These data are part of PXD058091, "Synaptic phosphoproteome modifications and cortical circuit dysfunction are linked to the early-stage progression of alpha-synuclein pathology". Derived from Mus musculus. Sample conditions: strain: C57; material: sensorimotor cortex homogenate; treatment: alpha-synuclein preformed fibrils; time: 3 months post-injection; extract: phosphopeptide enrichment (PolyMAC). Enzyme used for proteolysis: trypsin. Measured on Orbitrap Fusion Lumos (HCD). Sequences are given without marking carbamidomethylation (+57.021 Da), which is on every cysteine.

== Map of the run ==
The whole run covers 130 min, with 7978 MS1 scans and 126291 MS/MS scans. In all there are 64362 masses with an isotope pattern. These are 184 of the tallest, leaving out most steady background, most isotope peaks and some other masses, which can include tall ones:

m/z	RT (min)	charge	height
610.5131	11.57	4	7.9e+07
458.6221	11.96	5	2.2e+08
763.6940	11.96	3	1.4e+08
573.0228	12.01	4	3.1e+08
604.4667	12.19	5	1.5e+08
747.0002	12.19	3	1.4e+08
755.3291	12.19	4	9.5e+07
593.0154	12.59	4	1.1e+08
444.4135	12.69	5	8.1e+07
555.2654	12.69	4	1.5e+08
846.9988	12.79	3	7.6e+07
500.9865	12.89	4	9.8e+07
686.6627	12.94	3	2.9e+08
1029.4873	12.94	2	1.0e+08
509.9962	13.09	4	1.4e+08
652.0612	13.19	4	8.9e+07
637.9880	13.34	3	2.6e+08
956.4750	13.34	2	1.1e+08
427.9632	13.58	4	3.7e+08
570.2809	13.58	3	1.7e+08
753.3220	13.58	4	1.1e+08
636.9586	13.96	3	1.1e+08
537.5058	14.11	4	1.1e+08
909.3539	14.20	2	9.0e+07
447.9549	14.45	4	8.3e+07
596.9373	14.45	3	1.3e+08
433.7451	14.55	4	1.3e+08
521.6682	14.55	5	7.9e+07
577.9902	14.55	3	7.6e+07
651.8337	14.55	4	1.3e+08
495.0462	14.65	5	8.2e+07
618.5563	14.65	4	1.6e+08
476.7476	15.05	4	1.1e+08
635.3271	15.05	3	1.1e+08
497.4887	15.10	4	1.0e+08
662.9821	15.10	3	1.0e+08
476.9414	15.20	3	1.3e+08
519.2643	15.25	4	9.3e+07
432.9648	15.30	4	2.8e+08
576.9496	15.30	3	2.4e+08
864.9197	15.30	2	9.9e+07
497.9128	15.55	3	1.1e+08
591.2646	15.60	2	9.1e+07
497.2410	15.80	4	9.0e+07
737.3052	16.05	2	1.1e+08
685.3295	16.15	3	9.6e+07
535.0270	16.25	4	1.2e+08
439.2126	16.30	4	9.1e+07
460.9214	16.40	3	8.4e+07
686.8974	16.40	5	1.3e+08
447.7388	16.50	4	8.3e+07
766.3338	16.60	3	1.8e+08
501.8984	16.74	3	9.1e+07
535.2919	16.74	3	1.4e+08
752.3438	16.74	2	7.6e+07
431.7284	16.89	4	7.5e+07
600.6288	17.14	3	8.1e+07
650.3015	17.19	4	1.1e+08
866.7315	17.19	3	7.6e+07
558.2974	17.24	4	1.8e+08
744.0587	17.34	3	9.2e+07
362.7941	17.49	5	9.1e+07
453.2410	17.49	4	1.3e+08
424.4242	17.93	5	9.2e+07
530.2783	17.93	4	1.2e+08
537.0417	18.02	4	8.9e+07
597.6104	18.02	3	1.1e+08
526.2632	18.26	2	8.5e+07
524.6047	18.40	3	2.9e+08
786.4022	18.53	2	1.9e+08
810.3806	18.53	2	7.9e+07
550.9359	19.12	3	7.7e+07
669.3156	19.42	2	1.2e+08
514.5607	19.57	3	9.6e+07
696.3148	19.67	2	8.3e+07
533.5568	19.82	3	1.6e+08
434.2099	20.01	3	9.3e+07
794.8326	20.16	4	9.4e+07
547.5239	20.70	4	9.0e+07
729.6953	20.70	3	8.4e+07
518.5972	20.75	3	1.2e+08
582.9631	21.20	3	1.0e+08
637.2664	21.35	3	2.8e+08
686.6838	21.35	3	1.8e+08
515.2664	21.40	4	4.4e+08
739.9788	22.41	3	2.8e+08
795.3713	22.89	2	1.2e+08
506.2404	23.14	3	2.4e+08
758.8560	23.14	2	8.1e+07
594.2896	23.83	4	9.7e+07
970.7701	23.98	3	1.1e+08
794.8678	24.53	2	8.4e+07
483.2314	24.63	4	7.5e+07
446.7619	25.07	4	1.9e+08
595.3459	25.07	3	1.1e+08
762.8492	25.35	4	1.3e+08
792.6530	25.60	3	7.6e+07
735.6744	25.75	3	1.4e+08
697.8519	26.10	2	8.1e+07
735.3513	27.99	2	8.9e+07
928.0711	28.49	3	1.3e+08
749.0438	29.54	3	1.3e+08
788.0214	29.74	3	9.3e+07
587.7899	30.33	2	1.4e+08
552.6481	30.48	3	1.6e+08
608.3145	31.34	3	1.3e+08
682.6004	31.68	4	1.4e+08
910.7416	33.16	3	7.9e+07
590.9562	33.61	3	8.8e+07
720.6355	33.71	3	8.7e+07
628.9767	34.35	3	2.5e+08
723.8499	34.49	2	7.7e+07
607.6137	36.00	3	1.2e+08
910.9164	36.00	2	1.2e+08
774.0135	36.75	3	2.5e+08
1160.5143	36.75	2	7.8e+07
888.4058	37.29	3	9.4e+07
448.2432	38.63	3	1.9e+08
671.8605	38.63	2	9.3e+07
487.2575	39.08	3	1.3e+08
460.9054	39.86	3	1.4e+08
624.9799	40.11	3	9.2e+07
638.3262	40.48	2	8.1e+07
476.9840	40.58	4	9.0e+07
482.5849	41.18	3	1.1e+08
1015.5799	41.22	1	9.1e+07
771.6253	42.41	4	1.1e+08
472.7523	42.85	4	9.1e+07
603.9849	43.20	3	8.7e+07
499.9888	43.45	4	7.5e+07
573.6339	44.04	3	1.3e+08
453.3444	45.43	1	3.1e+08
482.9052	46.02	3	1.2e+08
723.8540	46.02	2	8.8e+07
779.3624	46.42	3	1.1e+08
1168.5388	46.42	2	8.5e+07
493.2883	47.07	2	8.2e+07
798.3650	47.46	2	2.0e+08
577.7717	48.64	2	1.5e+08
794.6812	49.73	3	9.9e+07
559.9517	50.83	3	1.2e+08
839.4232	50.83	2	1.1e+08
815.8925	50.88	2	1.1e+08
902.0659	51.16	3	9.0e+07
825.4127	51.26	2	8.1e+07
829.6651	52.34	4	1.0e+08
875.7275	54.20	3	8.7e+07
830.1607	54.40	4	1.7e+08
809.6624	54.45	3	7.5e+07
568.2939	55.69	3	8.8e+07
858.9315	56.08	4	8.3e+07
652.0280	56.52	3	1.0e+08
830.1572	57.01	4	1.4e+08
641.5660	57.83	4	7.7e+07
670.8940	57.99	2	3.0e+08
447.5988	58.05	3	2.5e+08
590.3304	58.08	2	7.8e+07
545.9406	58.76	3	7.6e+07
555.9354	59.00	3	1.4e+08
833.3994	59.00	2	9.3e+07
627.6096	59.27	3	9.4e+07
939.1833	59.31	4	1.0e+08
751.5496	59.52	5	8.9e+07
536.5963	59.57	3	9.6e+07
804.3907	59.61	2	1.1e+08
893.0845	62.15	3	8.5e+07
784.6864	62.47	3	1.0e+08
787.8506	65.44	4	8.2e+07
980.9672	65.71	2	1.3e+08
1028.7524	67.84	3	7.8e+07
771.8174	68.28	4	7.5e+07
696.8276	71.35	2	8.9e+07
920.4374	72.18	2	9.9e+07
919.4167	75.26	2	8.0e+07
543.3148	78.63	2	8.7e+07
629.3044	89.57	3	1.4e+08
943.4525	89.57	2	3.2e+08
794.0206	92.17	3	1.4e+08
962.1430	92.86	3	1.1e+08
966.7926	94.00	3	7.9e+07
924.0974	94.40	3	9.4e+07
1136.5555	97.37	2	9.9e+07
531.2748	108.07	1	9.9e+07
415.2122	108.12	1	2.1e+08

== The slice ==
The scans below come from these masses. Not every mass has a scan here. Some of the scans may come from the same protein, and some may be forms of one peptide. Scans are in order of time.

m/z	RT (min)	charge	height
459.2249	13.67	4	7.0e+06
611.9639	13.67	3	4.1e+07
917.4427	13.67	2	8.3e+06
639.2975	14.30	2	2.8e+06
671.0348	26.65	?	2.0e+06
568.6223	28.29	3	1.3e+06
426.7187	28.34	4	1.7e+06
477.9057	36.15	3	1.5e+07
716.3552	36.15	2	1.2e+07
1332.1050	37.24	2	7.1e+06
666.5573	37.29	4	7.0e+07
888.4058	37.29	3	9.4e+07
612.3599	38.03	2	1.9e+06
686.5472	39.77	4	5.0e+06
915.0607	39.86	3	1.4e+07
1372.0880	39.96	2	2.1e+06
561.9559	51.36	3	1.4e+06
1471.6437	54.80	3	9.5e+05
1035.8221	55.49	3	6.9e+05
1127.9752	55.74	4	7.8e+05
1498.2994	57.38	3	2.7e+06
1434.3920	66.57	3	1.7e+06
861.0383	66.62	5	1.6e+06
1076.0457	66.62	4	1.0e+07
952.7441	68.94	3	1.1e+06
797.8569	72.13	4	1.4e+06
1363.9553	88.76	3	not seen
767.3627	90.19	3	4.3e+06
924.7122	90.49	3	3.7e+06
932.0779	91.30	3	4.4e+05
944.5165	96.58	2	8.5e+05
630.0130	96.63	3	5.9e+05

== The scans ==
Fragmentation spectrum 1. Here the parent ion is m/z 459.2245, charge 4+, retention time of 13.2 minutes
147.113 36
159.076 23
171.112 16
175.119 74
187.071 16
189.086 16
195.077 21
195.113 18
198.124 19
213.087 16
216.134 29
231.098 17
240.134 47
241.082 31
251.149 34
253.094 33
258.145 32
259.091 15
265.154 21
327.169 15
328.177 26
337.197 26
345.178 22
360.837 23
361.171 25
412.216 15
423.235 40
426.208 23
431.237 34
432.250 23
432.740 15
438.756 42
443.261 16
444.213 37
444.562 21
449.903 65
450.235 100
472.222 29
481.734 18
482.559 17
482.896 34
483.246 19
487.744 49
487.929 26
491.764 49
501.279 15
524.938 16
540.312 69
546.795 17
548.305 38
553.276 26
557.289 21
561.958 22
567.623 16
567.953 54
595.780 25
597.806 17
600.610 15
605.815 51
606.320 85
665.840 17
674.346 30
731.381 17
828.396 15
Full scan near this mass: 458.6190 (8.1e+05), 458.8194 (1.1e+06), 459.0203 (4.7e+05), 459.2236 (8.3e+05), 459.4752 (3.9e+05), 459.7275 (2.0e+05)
Putative IDs:
#1 GEKELSSEPRT[Phospho]PPAQK | secure
Annotation:
147.113  y1
159.076  a2
187.071  b2
258.145  y2-NH3
361.171  y6++
438.756  y8-H3PO4++
443.261  y4
444.213  b4
487.744  y8++
540.312  y5
546.795  y10-H3PO4++
557.289  b5
595.780  y10++

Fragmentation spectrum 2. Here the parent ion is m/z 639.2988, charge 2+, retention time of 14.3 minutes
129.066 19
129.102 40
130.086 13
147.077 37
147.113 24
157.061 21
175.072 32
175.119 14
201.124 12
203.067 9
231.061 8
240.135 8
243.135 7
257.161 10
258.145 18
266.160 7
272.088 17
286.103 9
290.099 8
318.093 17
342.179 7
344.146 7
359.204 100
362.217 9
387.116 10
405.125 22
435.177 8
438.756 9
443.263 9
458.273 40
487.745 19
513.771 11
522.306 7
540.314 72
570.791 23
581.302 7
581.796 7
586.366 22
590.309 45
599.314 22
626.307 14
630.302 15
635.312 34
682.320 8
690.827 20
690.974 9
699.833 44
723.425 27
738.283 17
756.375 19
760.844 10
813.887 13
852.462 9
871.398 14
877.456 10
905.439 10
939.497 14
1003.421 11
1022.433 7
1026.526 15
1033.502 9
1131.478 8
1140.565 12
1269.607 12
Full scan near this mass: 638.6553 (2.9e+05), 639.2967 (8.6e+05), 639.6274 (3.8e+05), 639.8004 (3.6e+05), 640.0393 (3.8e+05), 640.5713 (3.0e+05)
Relative to scan 1, this peptide measures about 556.29 Da lighter. The peaks in common include that scan's y1, y4, y5 and y8++.
Putative IDs:
#1 SSEPRT[Phospho]PPAQK | secure
Annotation:
129.102  y1-H2O
130.086  y1-NH3
147.077  a2
147.113  y1
157.061  b2-H2O
175.072  b2
257.161  y2-H2O
258.145  y2-NH3
286.103  b3-H2O
435.177  internal PRT[Phospho]
438.756  y8-H3PO4++
443.263  y4
487.745  y8++
540.314  y5
590.309  prec-H3PO4++
738.283  b6
1003.421  b9
1033.502  b10-H3PO4
1131.478  b10

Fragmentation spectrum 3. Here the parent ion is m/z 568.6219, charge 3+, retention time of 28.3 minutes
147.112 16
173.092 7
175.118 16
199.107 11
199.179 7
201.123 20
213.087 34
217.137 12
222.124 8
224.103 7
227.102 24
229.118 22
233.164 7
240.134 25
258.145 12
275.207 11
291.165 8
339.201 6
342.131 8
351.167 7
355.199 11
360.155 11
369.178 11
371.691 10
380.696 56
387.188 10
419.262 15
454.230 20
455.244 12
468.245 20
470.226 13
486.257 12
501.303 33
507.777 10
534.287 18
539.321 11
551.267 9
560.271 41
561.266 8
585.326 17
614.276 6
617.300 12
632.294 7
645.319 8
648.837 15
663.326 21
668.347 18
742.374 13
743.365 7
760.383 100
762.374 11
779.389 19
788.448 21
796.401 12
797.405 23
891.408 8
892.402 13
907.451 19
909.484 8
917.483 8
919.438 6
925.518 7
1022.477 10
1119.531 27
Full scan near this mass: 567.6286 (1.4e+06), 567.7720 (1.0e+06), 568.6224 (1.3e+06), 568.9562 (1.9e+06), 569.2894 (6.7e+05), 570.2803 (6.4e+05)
Putative IDs:
#1 EKEVVPDFPEDKGSK | secure
Annotation:
147.112  y1
199.107  internal PE-CO
201.123  internal EV-CO
213.087  internal PD
227.102  internal PE
229.118  internal EV
240.134  b2-H2O
258.145  b2
291.165  y3
342.131  internal PED
360.155  internal PDF
369.178  b3-H2O
371.691  y7-H2O++
380.696  y7++
387.188  b3
419.262  y4
454.230  y8++
468.245  b4-H2O
470.226  internal PEDK
486.257  b4
534.287  y5
551.267  y10-H2O++
560.271  y10++
585.326  b5
614.276  internal PEDKGS
645.319  y6-H2O
663.326  y6
742.374  y7-H2O
743.365  y7-NH3
760.383  y7
797.405  b7
907.451  y8
1022.477  y9
1119.531  y10

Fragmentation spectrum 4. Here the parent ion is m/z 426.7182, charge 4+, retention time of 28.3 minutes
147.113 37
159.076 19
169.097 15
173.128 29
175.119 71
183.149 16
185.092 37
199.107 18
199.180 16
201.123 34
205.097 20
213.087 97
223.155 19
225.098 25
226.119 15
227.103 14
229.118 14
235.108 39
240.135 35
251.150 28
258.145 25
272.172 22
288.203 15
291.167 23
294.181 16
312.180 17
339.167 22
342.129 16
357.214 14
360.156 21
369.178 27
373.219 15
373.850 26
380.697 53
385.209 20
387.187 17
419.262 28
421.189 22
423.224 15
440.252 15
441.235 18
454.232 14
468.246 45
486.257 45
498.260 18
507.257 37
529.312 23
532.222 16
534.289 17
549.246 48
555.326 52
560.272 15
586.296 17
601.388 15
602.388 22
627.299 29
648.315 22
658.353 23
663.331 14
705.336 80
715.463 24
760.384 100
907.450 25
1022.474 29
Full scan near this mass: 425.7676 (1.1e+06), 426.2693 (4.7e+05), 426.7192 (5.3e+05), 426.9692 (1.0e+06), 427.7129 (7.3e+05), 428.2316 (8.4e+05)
The same neutral mass as scan 3, at another charge and at about the same time. The peaks in common include scan 3's y5, y6, y7, y7++, y8, y8++, y9 and y10++.
Putative IDs:
#1 EKEVVPDFPEDKGSK | secure
Annotation:
147.113  y1
185.092  b3-H2O++
240.135  b2-H2O
258.145  b2
291.167  y3
342.129  internal PED
357.214  internal KEV
360.156  internal PDF
369.178  b3-H2O
373.850  y10+++
380.697  y7++
387.187  b3
419.262  y4
454.232  y8++
468.246  b4-H2O
486.257  b4
534.289  y5
560.272  y10++
663.331  y6
760.384  y7
907.450  y8
1022.474  y9

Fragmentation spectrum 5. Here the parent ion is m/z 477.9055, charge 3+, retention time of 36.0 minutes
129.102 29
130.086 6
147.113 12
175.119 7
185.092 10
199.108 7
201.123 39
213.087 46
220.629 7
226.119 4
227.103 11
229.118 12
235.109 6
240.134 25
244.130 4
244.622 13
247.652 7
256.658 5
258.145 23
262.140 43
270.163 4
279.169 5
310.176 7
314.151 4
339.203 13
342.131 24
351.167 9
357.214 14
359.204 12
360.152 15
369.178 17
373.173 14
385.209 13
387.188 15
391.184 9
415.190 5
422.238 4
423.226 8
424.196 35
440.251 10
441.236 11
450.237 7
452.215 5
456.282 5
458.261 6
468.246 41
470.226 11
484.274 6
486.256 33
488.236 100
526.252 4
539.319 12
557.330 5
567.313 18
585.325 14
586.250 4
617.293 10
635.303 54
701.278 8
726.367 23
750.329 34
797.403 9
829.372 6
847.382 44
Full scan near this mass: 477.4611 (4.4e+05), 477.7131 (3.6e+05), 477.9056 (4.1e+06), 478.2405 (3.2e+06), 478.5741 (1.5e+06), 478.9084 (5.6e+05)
Against scan 4, the neutral mass is about 272.15 Da lighter. The peaks in common include scan 4's b2, b3, b4 and y1. Moved by the same mass, divided by the ion's charge: scan 4's y5 to 262.140 (y2 here), y6 to 391.184 (y3 here), y7 to 488.236 (y4 here), y7++ to 244.622 (y4++ here), y8 to 635.303 (y5 here).
Putative IDs:
#1 EKEVVPDFPEDK | secure
Annotation:
129.102  y1-H2O
130.086  y1-NH3
147.113  y1
185.092  b3-H2O++
199.108  internal PE-CO
201.123  internal EV-CO
213.087  internal PD
227.103  internal PE
229.118  internal EV
240.134  b2-H2O
244.130  y2-H2O
244.622  y4++
258.145  b2
262.140  y2
339.203  internal KEV-H2O
342.131  internal PED
357.214  internal KEV
369.178  b3-H2O
373.173  y3-H2O
387.188  b3
391.184  y3
415.190  y7-H2O++
424.196  y7++
456.282  internal KEVV
458.261  a4
468.246  b4-H2O
470.226  y4-H2O
486.256  b4
488.236  y4
557.330  a5
567.313  b5-H2O
585.325  b5
586.250  internal PDFPE
617.293  y5-H2O
635.303  y5
701.278  internal PDFPED
750.329  y6
797.403  b7
829.372  y7-H2O
847.382  y7

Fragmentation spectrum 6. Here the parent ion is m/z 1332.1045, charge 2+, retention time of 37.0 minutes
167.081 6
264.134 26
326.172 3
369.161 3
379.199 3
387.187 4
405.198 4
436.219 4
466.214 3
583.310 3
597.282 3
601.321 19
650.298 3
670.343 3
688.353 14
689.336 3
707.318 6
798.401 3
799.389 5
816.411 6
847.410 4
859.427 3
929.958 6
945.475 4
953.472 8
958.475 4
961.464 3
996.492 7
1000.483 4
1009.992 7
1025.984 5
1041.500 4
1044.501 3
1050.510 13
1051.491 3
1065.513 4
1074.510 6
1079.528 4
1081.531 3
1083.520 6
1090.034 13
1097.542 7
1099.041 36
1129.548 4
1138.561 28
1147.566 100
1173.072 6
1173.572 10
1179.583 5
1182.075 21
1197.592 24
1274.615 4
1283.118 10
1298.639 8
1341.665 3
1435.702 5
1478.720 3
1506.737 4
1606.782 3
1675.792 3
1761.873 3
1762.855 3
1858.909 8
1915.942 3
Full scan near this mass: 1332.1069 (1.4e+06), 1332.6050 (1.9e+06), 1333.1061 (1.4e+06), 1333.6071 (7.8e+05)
Putative IDs:
#1 MAS[Phospho]PPPSGPPSAAHTPFHQSPVEEK | probable
Annotation:
326.172  internal PVE
369.161  b4-H3PO4
379.199  internal PPPS
387.187  y3-H2O
405.198  y3
436.219  internal PPPSG
466.214  b5-H3PO4
583.310  y5-H2O
597.282  internal PFHQS
601.321  y5
650.298  b7-H3PO4
670.343  y6-H2O
688.353  y6
707.318  b8-H3PO4
798.401  y7-H2O
799.389  y7-NH3
816.411  y7
929.958  y17++
953.472  y8
958.475  y18++
1041.500  y20-H2O++
1050.510  y20++
1083.520  y9-NH3
1090.034  y21-H2O++
1099.041  y21++
1138.561  y22-H2O++
1147.566  y22++
1179.583  y10-H2O
1182.075  y23-H3PO4++
1197.592  y10
1283.118  prec-H3PO4++
1298.639  y11
1435.702  y12
1506.737  y13
1761.873  y16
1858.909  y17
1915.942  y18

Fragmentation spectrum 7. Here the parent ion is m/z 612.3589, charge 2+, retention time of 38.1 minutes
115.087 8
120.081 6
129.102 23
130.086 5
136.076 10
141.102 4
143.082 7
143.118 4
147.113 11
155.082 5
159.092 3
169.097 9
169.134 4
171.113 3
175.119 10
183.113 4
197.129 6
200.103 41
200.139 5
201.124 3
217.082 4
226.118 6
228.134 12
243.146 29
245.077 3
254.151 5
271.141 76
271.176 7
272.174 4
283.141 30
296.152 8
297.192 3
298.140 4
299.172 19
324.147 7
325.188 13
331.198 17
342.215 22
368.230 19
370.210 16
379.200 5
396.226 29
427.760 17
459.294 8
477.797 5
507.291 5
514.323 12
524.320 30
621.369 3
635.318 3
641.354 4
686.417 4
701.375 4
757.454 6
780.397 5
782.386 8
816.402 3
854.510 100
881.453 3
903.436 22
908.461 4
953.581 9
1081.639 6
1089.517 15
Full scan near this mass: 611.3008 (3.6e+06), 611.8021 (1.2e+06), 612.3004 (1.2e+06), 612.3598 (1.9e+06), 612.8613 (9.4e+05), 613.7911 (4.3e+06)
Putative IDs:
#1 AAGAVPANLKPSK | secure
Annotation:
115.087  a2
129.102  y1-H2O
130.086  y1-NH3
141.102  internal PA-CO
143.082  b2
143.118  internal AV-CO
147.113  y1
169.097  internal PA
169.134  internal VP-CO
171.113  internal AV
197.129  internal VP
200.103  b3
200.139  internal NL-CO
228.134  internal NL
243.146  a4
271.141  b4
283.141  internal PAN
299.172  internal ANL
325.188  internal GAVP
331.198  y3
342.215  a5
370.210  b5
396.226  internal PANL
427.760  y8++
459.294  y4
524.320  internal PANLK
621.369  internal PANLKP
635.318  b8-NH3
686.417  y6
757.454  y7
854.510  y8
953.581  y9
1081.639  y11

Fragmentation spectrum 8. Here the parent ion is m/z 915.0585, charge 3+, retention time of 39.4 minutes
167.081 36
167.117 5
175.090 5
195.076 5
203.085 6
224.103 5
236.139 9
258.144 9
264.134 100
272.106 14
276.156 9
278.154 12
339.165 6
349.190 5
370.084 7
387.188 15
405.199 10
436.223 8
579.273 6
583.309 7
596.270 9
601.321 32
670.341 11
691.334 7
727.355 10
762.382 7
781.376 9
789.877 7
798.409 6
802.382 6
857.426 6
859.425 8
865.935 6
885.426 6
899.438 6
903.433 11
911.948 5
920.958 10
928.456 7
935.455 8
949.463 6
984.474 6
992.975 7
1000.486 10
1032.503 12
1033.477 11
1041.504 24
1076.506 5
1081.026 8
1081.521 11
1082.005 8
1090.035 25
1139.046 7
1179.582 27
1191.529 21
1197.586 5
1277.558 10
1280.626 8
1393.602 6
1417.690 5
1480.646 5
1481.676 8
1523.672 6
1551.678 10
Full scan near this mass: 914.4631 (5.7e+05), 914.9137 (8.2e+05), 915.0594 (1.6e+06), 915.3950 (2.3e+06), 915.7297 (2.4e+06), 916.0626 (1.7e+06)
Compared with scan 6, this peptide measures about 79.96 Da heavier. Shared peaks include that scan's y3 and y5. Moved by the same mass: scan 6's y10 to 1277.558.
Putative IDs:
#1 MAS[Phospho]PPPSGPPSAAHTPFHQS[Phospho]PVEEK | secure
Annotation:
175.090  a2
203.085  b2
258.144  y2-H2O
272.106  b3-H3PO4
276.156  y2
339.165  internal PPSG
370.084  b3
387.188  y3-H2O
405.199  y3
583.309  y5-H2O
601.321  y5
670.341  y6-H3PO4
920.958  y17-H3PO4++
935.455  y8-H3PO4
949.463  y18-H3PO4++
992.975  y19-H3PO4++
1041.504  y20-H3PO4++
1090.035  y21-H3PO4++
1179.582  y10-H3PO4
1277.558  y10
1280.626  y11-H3PO4
1417.690  y12-H3PO4
Likely co-fragmented peptide: LAEQAERYDDMASAMK/2 at m/z 914.92, with y2 278.154, y3 349.190, y4 436.223, b7 798.409, b9 1076.506, b10 1191.529, b12 1393.602, b13 1480.646, b14 1551.678

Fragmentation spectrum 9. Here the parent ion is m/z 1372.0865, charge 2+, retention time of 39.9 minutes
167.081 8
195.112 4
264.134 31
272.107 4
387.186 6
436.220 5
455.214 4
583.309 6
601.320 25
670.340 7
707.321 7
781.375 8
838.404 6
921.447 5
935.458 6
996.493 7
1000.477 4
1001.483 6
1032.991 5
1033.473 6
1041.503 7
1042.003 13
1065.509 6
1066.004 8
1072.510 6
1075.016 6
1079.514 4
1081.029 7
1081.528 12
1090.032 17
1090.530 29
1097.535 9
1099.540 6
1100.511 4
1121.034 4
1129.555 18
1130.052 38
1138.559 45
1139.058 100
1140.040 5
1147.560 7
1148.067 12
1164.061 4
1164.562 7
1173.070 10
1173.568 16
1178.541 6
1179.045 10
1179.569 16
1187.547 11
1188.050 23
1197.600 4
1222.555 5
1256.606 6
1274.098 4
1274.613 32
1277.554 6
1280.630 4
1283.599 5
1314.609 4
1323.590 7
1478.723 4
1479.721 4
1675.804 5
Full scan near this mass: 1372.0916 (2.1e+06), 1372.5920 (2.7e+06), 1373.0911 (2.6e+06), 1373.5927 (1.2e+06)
Relative to scan 6, this peptide measures about 79.96 Da heavier. Recurring here: that scan's y5. Moved by the same mass, divided by the ion's charge: scan 6's y10 to 1277.554, y22++ to 1187.547.
Putative IDs:
#1 MAS[Phospho]PPPSGPPSAAHTPFHQS[Phospho]PVEEK | probable
Annotation:
272.107  b3-H3PO4
387.186  y3-H2O
436.220  internal PPPSG
455.214  internal PVEE
583.309  y5-H2O
601.320  y5
670.340  y6-H3PO4
707.321  b8-H3PO4
935.458  y8-H3PO4
1033.473  y19-NH3++
1041.503  y20-H3PO4++
1042.003  y20-H3PO4++ 13C
1090.032  y21-H3PO4++
1090.530  y21-H3PO4++ 13C
1138.559  y22-H3PO4++
1139.058  y22-H3PO4++ 13C
1178.541  y22-H2O++
1179.045  y22-NH3++
1179.569  y10-H3PO4
1187.547  y22++
1188.050  y22++ 13C
1277.554  y10
1280.630  y11-H3PO4

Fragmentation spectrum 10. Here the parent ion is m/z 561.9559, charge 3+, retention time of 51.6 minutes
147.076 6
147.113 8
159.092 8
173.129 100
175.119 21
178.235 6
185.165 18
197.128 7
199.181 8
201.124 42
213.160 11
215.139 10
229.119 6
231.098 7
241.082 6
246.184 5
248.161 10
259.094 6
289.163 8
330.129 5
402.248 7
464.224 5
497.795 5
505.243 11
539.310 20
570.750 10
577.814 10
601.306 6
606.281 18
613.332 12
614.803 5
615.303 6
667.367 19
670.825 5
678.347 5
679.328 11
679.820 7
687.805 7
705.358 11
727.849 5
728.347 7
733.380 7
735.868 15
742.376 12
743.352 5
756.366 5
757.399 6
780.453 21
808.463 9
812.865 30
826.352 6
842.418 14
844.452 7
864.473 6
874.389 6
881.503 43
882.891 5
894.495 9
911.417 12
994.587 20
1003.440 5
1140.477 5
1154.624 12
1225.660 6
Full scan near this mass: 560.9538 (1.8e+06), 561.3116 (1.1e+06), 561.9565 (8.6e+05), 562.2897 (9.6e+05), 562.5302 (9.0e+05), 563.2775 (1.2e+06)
Putative IDs:
#1 SIEEACLTLQHLNR | secure
Annotation:
173.129  a2
175.119  y1
197.128  internal LT-H2O
201.124  b2
215.139  internal LT
231.098  internal EE-CO
241.082  internal EE-H2O
259.094  internal EE
289.163  y2
402.248  y3
497.795  y8++
539.310  y4
577.814  y9++
613.332  y10++
667.367  y5
733.380  y12-H2O++
742.376  y12++
780.453  y6
864.473  y7-NH3
881.503  y7
994.587  y8
1154.624  y9
1225.660  y10
Likely co-fragmented peptide: KAIIGLYNYAHEMTHGASDR/4 at m/z 562.53, with y5 505.243, y7 743.352, y8 874.389, y9 1003.440

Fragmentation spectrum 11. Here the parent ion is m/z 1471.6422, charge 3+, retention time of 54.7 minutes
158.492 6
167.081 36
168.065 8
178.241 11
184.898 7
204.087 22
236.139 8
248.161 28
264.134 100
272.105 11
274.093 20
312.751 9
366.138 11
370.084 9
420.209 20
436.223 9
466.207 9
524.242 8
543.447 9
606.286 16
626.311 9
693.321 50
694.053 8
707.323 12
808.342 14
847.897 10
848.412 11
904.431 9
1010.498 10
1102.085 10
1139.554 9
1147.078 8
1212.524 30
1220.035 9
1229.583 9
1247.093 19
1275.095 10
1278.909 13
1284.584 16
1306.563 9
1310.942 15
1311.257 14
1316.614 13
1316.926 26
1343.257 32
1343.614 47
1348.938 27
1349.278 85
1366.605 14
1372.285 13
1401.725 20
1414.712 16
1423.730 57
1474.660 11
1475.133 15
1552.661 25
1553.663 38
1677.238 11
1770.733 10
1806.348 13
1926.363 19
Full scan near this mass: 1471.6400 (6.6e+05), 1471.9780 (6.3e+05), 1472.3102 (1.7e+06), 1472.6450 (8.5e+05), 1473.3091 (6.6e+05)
Putative IDs:
#1 MAS[Phospho]PPPSGPPSAAHTPFHQSPVEEKSEPQDFQEDSWGDTK | favoured
#2 MASPPPSGPPSAAHT[Phospho]PFHQSPVEEKSEPQDFQEDSWGDTK | outside chance
#3 MASPPPSGPPSAAHTPFHQS[Phospho]PVEEKSEPQDFQEDSWGDTK | outside chance
Annotation (first sequence):
248.161  y2
272.105  b3-H3PO4
370.084  b3
420.209  y4
466.207  b5-H3PO4
606.286  y5
693.321  y6
707.323  b8-H3PO4
808.342  y7
1212.524  y10
1366.605  b26++
1552.661  y13
1553.663  y13 13C

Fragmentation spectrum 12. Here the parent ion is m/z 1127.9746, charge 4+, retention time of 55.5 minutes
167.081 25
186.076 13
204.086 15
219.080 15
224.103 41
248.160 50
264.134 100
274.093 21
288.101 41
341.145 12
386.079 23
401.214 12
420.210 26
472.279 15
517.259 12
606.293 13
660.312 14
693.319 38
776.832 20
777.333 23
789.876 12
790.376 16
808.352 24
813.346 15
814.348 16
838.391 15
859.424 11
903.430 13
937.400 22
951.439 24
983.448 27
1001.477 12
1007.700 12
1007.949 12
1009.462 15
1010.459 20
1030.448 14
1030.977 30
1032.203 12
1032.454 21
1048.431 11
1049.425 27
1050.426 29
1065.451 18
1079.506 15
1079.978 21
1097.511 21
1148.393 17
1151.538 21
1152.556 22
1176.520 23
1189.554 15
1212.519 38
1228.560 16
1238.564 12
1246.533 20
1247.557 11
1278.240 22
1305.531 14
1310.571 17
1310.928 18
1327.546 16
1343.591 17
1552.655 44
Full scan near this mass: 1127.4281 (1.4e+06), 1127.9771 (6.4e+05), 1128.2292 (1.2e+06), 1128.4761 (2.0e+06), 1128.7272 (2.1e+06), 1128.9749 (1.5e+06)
Putative IDs:
#1 M[Oxidation]AS[Phospho]PPPSGPPSAAHTPFHQS[Phospho]PVEEKSEPQDFQEDSWGDTK | uncertain
#2 M[Oxidation]AS[Phospho]PPPSGPPSAAHT[Phospho]PFHQSPVEEKSEPQDFQEDSWGDTK | outside chance
#3 M[Oxidation]AS[Phospho]PPPS[Phospho]GPPSAAHTPFHQSPVEEKSEPQDFQEDSWGDTK | outside chance
#4 M[Oxidation]AS[Phospho]PPPSGPPSAAHTPFHQSPVEEKS[Phospho]EPQDFQEDSWGDTK | outside chance
Annotation (first sequence):
219.080  b2
248.160  y2
288.101  b3-H3PO4
341.145  internal PQD
386.079  b3
420.210  y4
606.293  y5
693.319  y6
776.832  y13++
777.333  y13++ 13C
808.352  y7
937.400  y8
1048.431  y9-NH3
1065.451  y9
1212.519  y10
1310.571  y35+++
1327.546  y11
1552.655  y13

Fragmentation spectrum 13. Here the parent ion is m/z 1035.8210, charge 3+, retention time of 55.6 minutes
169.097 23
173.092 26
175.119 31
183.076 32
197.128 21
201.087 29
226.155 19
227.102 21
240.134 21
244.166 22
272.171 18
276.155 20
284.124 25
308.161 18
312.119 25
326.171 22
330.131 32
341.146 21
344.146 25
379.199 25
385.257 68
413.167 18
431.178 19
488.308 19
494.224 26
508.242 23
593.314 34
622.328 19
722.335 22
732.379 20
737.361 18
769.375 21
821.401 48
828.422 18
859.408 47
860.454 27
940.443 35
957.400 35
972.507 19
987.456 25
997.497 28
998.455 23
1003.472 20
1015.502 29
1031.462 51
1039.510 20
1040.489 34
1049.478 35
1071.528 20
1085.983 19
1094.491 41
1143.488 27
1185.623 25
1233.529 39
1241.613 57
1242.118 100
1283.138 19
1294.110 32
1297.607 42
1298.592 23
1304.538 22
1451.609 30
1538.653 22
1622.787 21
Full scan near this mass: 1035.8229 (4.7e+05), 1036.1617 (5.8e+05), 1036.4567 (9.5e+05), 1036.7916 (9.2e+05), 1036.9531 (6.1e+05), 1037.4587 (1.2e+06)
Putative IDs:
#1 EAELT[Phospho]PENIAAAREESEPEVKEDVIEK | probable
Annotation:
173.092  a2
183.076  b2-H2O
201.087  b2
276.155  y2
308.161  internal PEV-H2O
312.119  b3-H2O
326.171  internal PEV
330.131  b3
341.146  internal PEN
344.146  internal EDV
488.308  y4
593.314  y10++
732.379  y6
821.401  y14-H2O++
1071.528  y19++
1185.623  y10
1241.613  y22++
1242.118  y22++ 13C
1283.138  y23-H3PO4++

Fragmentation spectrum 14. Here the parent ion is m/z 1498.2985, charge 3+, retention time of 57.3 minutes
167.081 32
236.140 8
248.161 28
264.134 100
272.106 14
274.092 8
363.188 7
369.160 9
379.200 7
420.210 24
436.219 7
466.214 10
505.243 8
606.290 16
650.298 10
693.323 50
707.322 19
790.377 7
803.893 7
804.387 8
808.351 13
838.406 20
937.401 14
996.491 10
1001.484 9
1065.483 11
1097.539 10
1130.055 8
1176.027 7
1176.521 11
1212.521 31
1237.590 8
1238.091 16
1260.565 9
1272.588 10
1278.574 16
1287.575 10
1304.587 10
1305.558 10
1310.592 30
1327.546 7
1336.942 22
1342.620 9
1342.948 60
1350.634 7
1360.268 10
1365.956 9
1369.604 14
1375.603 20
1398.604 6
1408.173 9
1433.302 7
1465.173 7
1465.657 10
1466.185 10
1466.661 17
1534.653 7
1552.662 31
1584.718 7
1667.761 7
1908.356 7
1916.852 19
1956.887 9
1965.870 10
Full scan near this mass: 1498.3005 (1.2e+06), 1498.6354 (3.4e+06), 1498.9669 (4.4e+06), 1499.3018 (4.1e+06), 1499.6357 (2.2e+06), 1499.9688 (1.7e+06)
Putative IDs:
#1 MAS[Phospho]PPPSGPPSAAHTPFHQS[Phospho]PVEEKSEPQDFQEDSWGDTK | uncertain
#2 MAS[Phospho]PPPSGPPSAAHT[Phospho]PFHQSPVEEKSEPQDFQEDSWGDTK | outside chance
#3 MAS[Phospho]PPPSGPPSAAHTPFHQSPVEEKS[Phospho]EPQDFQEDSWGDTK | outside chance
Annotation (first sequence):
248.161  y2
272.106  b3-H3PO4
363.188  y3
369.160  b4-H3PO4
379.200  internal PPPS
420.210  y4
436.219  internal PPPSG
466.214  b5-H3PO4
606.290  y5
650.298  b7-H3PO4
693.323  y6
707.322  b8-H3PO4
808.351  y7
937.401  y8
1176.027  y20++
1176.521  y20++ 13C
1212.521  y10
1327.546  y11
1465.657  prec-H3PO4+++
1534.653  y13-H2O
1552.662  y13

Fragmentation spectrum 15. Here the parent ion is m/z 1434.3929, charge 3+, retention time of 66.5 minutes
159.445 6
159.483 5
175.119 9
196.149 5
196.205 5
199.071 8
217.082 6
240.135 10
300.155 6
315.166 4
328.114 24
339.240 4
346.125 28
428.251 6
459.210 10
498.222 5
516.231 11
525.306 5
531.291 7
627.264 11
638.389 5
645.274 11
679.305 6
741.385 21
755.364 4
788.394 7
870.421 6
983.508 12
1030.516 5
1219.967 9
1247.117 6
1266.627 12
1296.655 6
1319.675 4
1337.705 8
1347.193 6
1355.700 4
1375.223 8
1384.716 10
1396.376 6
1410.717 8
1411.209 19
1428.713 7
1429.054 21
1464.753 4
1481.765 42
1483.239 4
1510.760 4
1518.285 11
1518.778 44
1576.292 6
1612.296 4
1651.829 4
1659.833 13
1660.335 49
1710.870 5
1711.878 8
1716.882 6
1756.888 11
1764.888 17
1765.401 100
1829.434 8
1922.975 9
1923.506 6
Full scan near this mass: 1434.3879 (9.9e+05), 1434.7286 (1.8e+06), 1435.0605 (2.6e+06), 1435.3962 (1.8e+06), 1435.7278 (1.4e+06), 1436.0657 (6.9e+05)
Putative IDs:
#1 DTELGEKPLPADASEQGRPSTAIQVTQPPASVLEQEQVER | probable
Annotation:
175.119  y1
199.071  b2-H2O
217.082  b2
300.155  internal ELG
315.166  internal GEK
328.114  b3-H2O
339.240  internal KPL
346.125  b3
428.251  internal LGEK
459.210  b4
498.222  b5-H2O
516.231  b5
531.291  y4
627.264  b6-H2O
645.274  b6
741.385  y13++
755.364  b7-H2O
788.394  y6
870.421  b8
983.508  b9
1030.516  y8
1266.627  b12
1384.716  y12
1410.717  b27++
1411.209  b27++ 13C
1428.713  prec-NH3+++
1429.054  prec-NH3+++ 13C
1464.753  y13-NH3
1481.765  y13
1518.285  y28++
1659.833  y31++
1710.870  y15
1711.878  y15 13C
1764.888  y33++

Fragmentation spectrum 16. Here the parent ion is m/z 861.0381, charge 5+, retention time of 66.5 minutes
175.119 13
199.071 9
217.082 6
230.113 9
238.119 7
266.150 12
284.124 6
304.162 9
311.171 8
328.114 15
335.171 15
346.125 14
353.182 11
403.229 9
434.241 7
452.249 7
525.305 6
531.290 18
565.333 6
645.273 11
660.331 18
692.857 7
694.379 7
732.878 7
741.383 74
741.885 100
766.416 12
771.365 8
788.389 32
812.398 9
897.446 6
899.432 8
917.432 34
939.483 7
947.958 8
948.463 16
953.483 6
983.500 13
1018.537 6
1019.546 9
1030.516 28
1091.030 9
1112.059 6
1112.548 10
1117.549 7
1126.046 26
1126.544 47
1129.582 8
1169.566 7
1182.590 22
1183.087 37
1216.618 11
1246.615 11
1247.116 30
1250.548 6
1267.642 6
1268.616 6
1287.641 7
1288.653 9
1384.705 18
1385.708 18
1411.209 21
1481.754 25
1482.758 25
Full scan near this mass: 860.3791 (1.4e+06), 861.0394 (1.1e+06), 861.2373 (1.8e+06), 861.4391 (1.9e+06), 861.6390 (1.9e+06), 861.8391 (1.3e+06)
Same neutral mass as scan 15, in a different charge state and at about the same time. Recurring here: that scan's b9, y1, y4, y6, y8, y12, y13 and y13++.
Putative IDs:
#1 DTELGEKPLPADASEQGRPSTAIQVTQPPASVLEQEQVER | secure
Annotation:
175.119  y1
199.071  b2-H2O
217.082  b2
230.113  internal TQ
266.150  y4++
284.124  internal PAD
304.162  y2
328.114  b3-H2O
346.125  b3
353.182  internal PPAS
403.229  y3
452.249  internal PPASV
531.290  y4
565.333  internal PPASVL
645.273  b6
660.331  y5
692.857  y12++
741.383  y13++
741.885  y13++ 13C
771.365  y6-NH3
788.389  y6
917.432  y7
947.958  b18++
948.463  b18++ 13C
983.500  b9
1030.516  y8
1112.548  y9-NH3
1126.046  b22++
1126.544  b22++ 13C
1129.582  y9
1182.590  b23++
1183.087  b23++ 13C
1216.618  y10
1246.615  b24++
1247.116  b24++ 13C
1287.641  y11
1288.653  y11 13C
1384.705  y12
1385.708  y12 13C
1481.754  y13
1482.758  y27++

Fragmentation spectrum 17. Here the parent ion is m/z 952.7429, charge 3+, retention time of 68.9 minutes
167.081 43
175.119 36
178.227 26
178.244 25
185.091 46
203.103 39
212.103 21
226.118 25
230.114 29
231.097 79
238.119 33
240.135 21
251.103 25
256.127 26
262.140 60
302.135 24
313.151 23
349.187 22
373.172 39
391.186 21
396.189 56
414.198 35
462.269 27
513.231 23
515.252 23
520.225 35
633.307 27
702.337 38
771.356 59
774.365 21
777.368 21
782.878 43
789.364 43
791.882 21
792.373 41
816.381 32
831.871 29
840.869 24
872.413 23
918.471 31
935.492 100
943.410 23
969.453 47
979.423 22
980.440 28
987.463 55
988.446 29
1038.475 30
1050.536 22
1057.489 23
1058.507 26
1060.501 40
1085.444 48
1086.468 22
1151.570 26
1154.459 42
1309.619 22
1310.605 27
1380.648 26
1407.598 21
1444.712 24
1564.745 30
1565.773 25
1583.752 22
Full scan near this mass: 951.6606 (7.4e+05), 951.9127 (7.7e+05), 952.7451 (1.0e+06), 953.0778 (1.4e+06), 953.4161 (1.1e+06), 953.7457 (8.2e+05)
Putative IDs:
#1 TEATQGLDYVPSAGTIS[Phospho]PTSS[Phospho]LEEDK | probable
#2 TEATQGLDYVPSAGTIS[Phospho]PTS[Phospho]SLEEDK | outside chance
Annotation (first sequence):
203.103  a2
212.103  internal AGT-H2O
230.114  internal AGT
231.097  b2
238.119  internal PSA-H2O
256.127  internal PSA
262.140  y2
302.135  b3
313.151  internal PSAG
373.172  y3-H2O
391.186  y3
414.198  internal QGLD
513.231  b5-H2O
520.225  y4
633.307  y5
702.337  y6-H3PO4
789.364  y7-H3PO4
816.381  b8
840.869  y16-H3PO4++
979.423  b9
987.463  y9-H3PO4
1060.501  b10-H2O
1085.444  y9
1154.459  y10-H3PO4

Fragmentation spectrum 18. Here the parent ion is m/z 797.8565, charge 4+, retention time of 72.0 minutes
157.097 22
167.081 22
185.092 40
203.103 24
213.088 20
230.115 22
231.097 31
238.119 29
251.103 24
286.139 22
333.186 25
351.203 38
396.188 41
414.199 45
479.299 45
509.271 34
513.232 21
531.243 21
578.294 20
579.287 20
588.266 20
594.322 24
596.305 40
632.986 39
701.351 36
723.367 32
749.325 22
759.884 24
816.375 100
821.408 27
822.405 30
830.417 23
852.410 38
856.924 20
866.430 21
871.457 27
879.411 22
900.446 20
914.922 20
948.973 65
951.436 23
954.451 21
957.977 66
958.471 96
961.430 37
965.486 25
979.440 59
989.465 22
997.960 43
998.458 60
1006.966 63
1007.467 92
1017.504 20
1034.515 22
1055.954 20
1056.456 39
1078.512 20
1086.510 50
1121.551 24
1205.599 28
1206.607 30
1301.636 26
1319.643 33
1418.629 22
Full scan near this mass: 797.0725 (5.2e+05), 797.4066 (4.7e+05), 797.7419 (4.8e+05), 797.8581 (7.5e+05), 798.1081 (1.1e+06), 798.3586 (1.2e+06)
Against scan 17, this peptide measures about 332.19 Da heavier. The peaks in common include that scan's b2, b8 and b9. Moved by the same mass: that scan's y2 to 594.322 (y5 here), y3 to 723.367 (y6 here), y4 to 852.410 (y7 here), y5 to 965.486 (y8 here).
Putative IDs:
#1 TEATQGLDYVPSAGTIS[Phospho]PTSS[Phospho]LEEDKGFK | favoured
#2 TEATQGLDYVPSAGT[Phospho]ISPTSS[Phospho]LEEDKGFK | outside chance
#3 TEATQGLDYVPSAGTIS[Phospho]PTS[Phospho]SLEEDKGFK | outside chance
Annotation (first sequence):
203.103  a2
213.088  b2-H2O
230.115  internal AGT
231.097  b2
286.139  internal GLD
351.203  y3
414.199  internal QGLD
479.299  y4
513.232  b5-H2O
531.243  b5
588.266  b6
594.322  y5
701.351  b7
723.367  y6
816.375  b8
852.410  y7
879.411  y16-H3PO4++
914.922  y17-H3PO4++
961.430  b9-H2O
965.486  y8
979.440  b9
1006.966  y19-H3PO4++
1007.467  y19-H3PO4++ 13C
1034.515  y9-H3PO4
1055.954  y19++
1056.456  y19++ 13C
1078.512  b10
1121.551  y10-H3PO4
1319.643  y12-H3PO4

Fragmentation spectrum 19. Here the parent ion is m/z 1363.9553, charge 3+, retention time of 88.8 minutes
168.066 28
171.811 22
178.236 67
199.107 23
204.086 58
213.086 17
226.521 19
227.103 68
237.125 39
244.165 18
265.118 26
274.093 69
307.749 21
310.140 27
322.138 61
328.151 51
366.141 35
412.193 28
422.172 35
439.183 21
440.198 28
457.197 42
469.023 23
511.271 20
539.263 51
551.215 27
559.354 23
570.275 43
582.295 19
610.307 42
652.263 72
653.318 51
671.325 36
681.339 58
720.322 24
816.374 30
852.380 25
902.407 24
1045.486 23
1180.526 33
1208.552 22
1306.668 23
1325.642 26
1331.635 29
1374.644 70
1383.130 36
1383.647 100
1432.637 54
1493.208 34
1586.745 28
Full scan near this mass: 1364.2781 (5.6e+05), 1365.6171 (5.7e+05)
Putative IDs:
#1 TYGAPETELTYPPNMVAAPLAEEEHVS[Phospho]SATSITECDK isolated at M+1 | outside chance
#2 TYGAPETELTYPPNMVAAPLAEEEHVSS[Phospho]ATSITECDK isolated at M+1 | outside chance
#3 TYGAPETELTYPPN[Deamidated]MVAAPLAEEEHVSSAT[Phospho]SITECDK | outside chance
#4 TYGAPETELTYPPNMVAAPLAEEEHVSSAT[Phospho]SITECDK isolated at M+1 | outside chance
Annotation (first sequence):
237.125  a2
265.118  b2
310.140  internal PET-H2O
322.138  b3
328.151  internal PET
422.172  y3
440.198  internal PPNM
457.197  internal PETE
539.263  internal PPNMV
551.215  y4
570.275  internal PETEL
610.307  internal PPNMVA
652.263  y5
671.325  internal PETELT
720.322  b7
852.380  y7
1045.486  b10-H2O
1180.526  y11-H3PO4
1208.552  b11-H2O

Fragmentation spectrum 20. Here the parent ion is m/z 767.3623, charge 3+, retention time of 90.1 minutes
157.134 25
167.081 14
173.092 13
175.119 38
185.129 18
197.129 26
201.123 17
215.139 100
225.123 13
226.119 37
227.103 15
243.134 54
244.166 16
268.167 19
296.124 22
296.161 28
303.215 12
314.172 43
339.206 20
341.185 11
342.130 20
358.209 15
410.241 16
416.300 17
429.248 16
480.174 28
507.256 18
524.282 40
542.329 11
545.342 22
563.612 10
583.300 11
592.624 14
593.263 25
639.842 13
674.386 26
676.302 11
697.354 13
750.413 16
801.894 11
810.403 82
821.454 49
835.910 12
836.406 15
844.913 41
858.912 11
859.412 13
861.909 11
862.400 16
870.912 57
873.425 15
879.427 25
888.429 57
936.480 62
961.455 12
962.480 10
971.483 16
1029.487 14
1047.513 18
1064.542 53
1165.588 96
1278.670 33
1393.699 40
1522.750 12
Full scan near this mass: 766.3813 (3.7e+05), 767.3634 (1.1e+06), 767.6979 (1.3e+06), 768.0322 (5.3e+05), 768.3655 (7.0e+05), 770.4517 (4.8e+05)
Putative IDs:
#1 ELALSS[Phospho]PEDLTQDFEELKR | secure
Annotation:
157.134  internal LA-CO
175.119  y1
185.129  internal LA
201.123  internal LS
215.139  a2
225.123  b2-H2O
227.103  internal PE
243.134  b2
296.161  b3-H2O
303.215  y2
314.172  b3
342.130  internal PED
416.300  y3
545.342  y4
583.300  y9++
639.842  y10++
674.386  y5
697.354  y11++
801.894  y13-NH3++
810.403  y13++
821.454  y6
844.913  y14-H3PO4++
888.429  y15-H3PO4++
936.480  y7
1029.487  y17++
1047.513  y8-NH3
1064.542  y8
1165.588  y9
1278.670  y10
1393.699  y11
1522.750  y12

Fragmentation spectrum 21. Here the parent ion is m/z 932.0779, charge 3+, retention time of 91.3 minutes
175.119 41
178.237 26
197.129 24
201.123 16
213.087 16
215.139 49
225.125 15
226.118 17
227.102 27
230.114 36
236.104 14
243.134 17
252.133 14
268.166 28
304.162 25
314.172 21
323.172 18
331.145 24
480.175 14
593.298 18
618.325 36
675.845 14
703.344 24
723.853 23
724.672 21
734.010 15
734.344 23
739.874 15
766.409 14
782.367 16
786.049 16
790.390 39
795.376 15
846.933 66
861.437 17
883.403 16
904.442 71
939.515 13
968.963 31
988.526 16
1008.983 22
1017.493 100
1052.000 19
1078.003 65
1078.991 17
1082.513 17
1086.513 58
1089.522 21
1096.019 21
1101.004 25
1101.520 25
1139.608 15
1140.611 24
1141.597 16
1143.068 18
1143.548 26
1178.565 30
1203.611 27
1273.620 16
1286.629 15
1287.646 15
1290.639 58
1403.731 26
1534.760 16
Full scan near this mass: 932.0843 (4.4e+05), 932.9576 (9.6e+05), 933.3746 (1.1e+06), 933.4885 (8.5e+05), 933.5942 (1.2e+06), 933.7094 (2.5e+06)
Relative to scan 20, the neutral mass is about 494.15 Da heavier. The peaks in common include scan 20's b2, b3 and y1.
Putative IDs:
#1 ELALS[Phospho]S[Phospho]PEDLTQDFEELKREER | secure
Annotation:
175.119  y1
215.139  a2
225.125  b2-H2O
243.134  b2
304.162  y2
314.172  b3
618.325  y9++
675.845  y10++
739.874  y11++
790.390  y12++
846.933  y13++
904.442  y14++
968.963  y15++
1008.983  y16-NH3++
1017.493  y16++
1052.000  y17-H3PO4++
1101.004  y17++
Likely co-fragmented peptide: AVCMLSNTTAIAEAWAR/2 at m/z 932.96, with b3 331.145, y9 988.526, y11 1203.611, y12 1290.639, y13 1403.731

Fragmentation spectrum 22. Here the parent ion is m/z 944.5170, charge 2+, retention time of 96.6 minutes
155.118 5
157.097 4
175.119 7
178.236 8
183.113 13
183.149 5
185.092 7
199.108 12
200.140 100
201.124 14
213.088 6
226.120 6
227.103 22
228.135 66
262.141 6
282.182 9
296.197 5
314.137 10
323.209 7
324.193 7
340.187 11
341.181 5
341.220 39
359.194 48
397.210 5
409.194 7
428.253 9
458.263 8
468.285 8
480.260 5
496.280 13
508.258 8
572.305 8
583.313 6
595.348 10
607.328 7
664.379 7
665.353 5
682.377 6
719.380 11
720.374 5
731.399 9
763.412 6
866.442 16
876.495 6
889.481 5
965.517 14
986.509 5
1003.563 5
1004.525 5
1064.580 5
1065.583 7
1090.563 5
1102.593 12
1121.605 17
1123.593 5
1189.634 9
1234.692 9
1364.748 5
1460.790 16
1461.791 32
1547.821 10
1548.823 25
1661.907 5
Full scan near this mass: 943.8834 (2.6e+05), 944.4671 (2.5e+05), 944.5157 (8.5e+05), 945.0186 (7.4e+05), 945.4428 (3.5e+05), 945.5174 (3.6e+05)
Putative IDs:
#1 NLISPELGVVFFNVPDK | secure
Annotation:
157.097  internal GV
183.113  internal IS-H2O
185.092  internal SP
199.108  internal PE-CO
200.140  a2
201.124  internal IS
213.088  internal PD
227.103  internal PE
228.135  b2
262.141  y2
314.137  internal SPE
323.209  b3-H2O
324.193  b3-NH3
340.187  internal PEL
341.181  y3-H2O
341.220  b3
359.194  y3
397.210  internal PELG
428.253  b4
458.263  y4
496.280  internal PELGV
508.258  internal VFFN
572.305  y5
595.348  internal PELGVV
682.377  y12++
719.380  y6
866.442  y7
965.517  y8
1064.580  y9
1121.605  y10
1234.692  y11
1460.790  y13
1547.821  y14

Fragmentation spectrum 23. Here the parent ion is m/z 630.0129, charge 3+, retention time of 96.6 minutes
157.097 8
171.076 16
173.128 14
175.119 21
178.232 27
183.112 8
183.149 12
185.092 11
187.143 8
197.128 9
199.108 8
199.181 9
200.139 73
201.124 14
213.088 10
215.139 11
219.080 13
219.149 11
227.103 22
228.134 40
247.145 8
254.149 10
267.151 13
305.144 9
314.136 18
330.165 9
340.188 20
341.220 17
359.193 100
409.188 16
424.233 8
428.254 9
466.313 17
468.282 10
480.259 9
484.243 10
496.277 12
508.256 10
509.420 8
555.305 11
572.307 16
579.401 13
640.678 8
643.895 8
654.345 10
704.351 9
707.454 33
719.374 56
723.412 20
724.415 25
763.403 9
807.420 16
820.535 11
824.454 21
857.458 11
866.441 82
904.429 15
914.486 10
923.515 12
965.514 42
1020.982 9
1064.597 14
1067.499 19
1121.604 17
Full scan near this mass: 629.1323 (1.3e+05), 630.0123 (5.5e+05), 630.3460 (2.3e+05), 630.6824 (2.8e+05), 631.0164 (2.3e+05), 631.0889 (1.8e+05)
The same neutral mass as scan 22, at another charge and at about the same time. Shared peaks include that scan's b4, y3, y5, y6, y7, y8, y9 and y10.
Putative IDs:
#1 NLISPELGVVFFNVPDK | secure
Annotation:
157.097  internal GV
173.128  internal IS-CO
183.112  internal IS-H2O
185.092  internal SP
197.128  internal VP
199.108  internal PE-CO
200.139  a2
201.124  internal IS
213.088  internal PD
219.149  internal VF-CO
227.103  internal PE
228.134  b2
247.145  internal VF
314.136  internal SPE
340.188  internal PEL
341.220  b3
359.193  y3
409.188  internal FFN
428.254  b4
496.277  internal PELGV
508.256  internal VFFN
572.307  y5
654.345  b6
719.374  y6
807.420  b8-NH3
824.454  b8
866.441  y7
923.515  b9
965.514  y8
1064.597  y9
1121.604  y10

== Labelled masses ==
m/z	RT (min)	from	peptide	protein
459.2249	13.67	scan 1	GEKELSSEPRT[Phospho]PPAQK	Map1a
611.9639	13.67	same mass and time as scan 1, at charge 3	GEKELSSEPRT[Phospho]PPAQK	Map1a
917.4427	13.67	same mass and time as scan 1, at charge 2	GEKELSSEPRT[Phospho]PPAQK	Map1a
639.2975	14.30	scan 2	SSEPRT[Phospho]PPAQK	Map1a
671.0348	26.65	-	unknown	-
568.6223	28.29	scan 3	EKEVVPDFPEDKGSK	Map1a
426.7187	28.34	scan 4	EKEVVPDFPEDKGSK	Map1a
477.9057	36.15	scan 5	EKEVVPDFPEDK	Map1a
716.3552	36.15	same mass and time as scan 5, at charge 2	EKEVVPDFPEDK	Map1a
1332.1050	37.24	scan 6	MAS[Phospho]PPPSGPPSAAHTPFHQSPVEEK	Map1a
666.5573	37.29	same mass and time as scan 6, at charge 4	MAS[Phospho]PPPSGPPSAAHTPFHQSPVEEK	Map1a
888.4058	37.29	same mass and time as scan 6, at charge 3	MAS[Phospho]PPPSGPPSAAHTPFHQSPVEEK	Map1a
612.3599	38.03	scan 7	AAGAVPANLKPSK	Map1a
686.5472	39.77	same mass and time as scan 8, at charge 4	MAS[Phospho]PPPSGPPSAAHTPFHQS[Phospho]PVEEK	Map1a
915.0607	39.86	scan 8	MAS[Phospho]PPPSGPPSAAHTPFHQS[Phospho]PVEEK	Map1a
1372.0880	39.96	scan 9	MAS[Phospho]PPPSGPPSAAHTPFHQS[Phospho]PVEEK	Map1a
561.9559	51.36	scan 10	SIEEACLTLQHLNR	Map1a
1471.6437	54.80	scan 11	MAS[Phospho]PPPSGPPSAAHTPFHQSPVEEKSEPQDFQEDSWGDTK (uncertain)	Map1a, if the peptide is right
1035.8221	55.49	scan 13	EAELT[Phospho]PENIAAAREESEPEVKEDVIEK	Map1a
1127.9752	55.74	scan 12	M[Oxidation]AS[Phospho]PPPSGPPSAAHTPFHQS[Phospho]PVEEKSEPQDFQEDSWGDTK (only a guess)	Map1a, if the peptide is right
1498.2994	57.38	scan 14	MAS[Phospho]PPPSGPPSAAHTPFHQS[Phospho]PVEEKSEPQDFQEDSWGDTK (uncertain)	Map1a, if the peptide is right
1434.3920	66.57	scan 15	DTELGEKPLPADASEQGRPSTAIQVTQPPASVLEQEQVER	Map1a
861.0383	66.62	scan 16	DTELGEKPLPADASEQGRPSTAIQVTQPPASVLEQEQVER	Map1a
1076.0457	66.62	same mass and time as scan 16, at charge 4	DTELGEKPLPADASEQGRPSTAIQVTQPPASVLEQEQVER	Map1a
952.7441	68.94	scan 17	TEATQGLDYVPSAGTIS[Phospho]PTSS[Phospho]LEEDK (site uncertain)	Map1a
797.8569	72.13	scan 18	TEATQGLDYVPSAGTIS[Phospho]PTSS[Phospho]LEEDKGFK (site uncertain)	Map1a
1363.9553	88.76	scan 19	TYGAPETELTYPPNMVAAPLAEEEHVS[Phospho]SATSITECDK isolated at M+1 (modification uncertain)	Map1a
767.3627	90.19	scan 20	ELALSS[Phospho]PEDLTQDFEELKR	Map1a
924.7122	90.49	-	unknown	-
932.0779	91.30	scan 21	ELALS[Phospho]S[Phospho]PEDLTQDFEELKREER	Map1a
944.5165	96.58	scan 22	NLISPELGVVFFNVPDK	Map1a
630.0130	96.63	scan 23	NLISPELGVVFFNVPDK	Map1a

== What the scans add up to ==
- Scans 1, 2, 3, 4, 5, 6, 7, 8, 9, 10, 13, 15, 16, 17, 18, 19, 20, 21, 22 and 23: 15 peptides of Microtubule-associated protein 1A (Map1a, Q9QYR6). These scans cover residues 126-142, 155-168, 300-312, 494-509, 522-543, 551-605, 629-655, 800-836, 879-907 and 989-1013 of its 2776 residues. Scans 11, 12 and 14 may belong here too.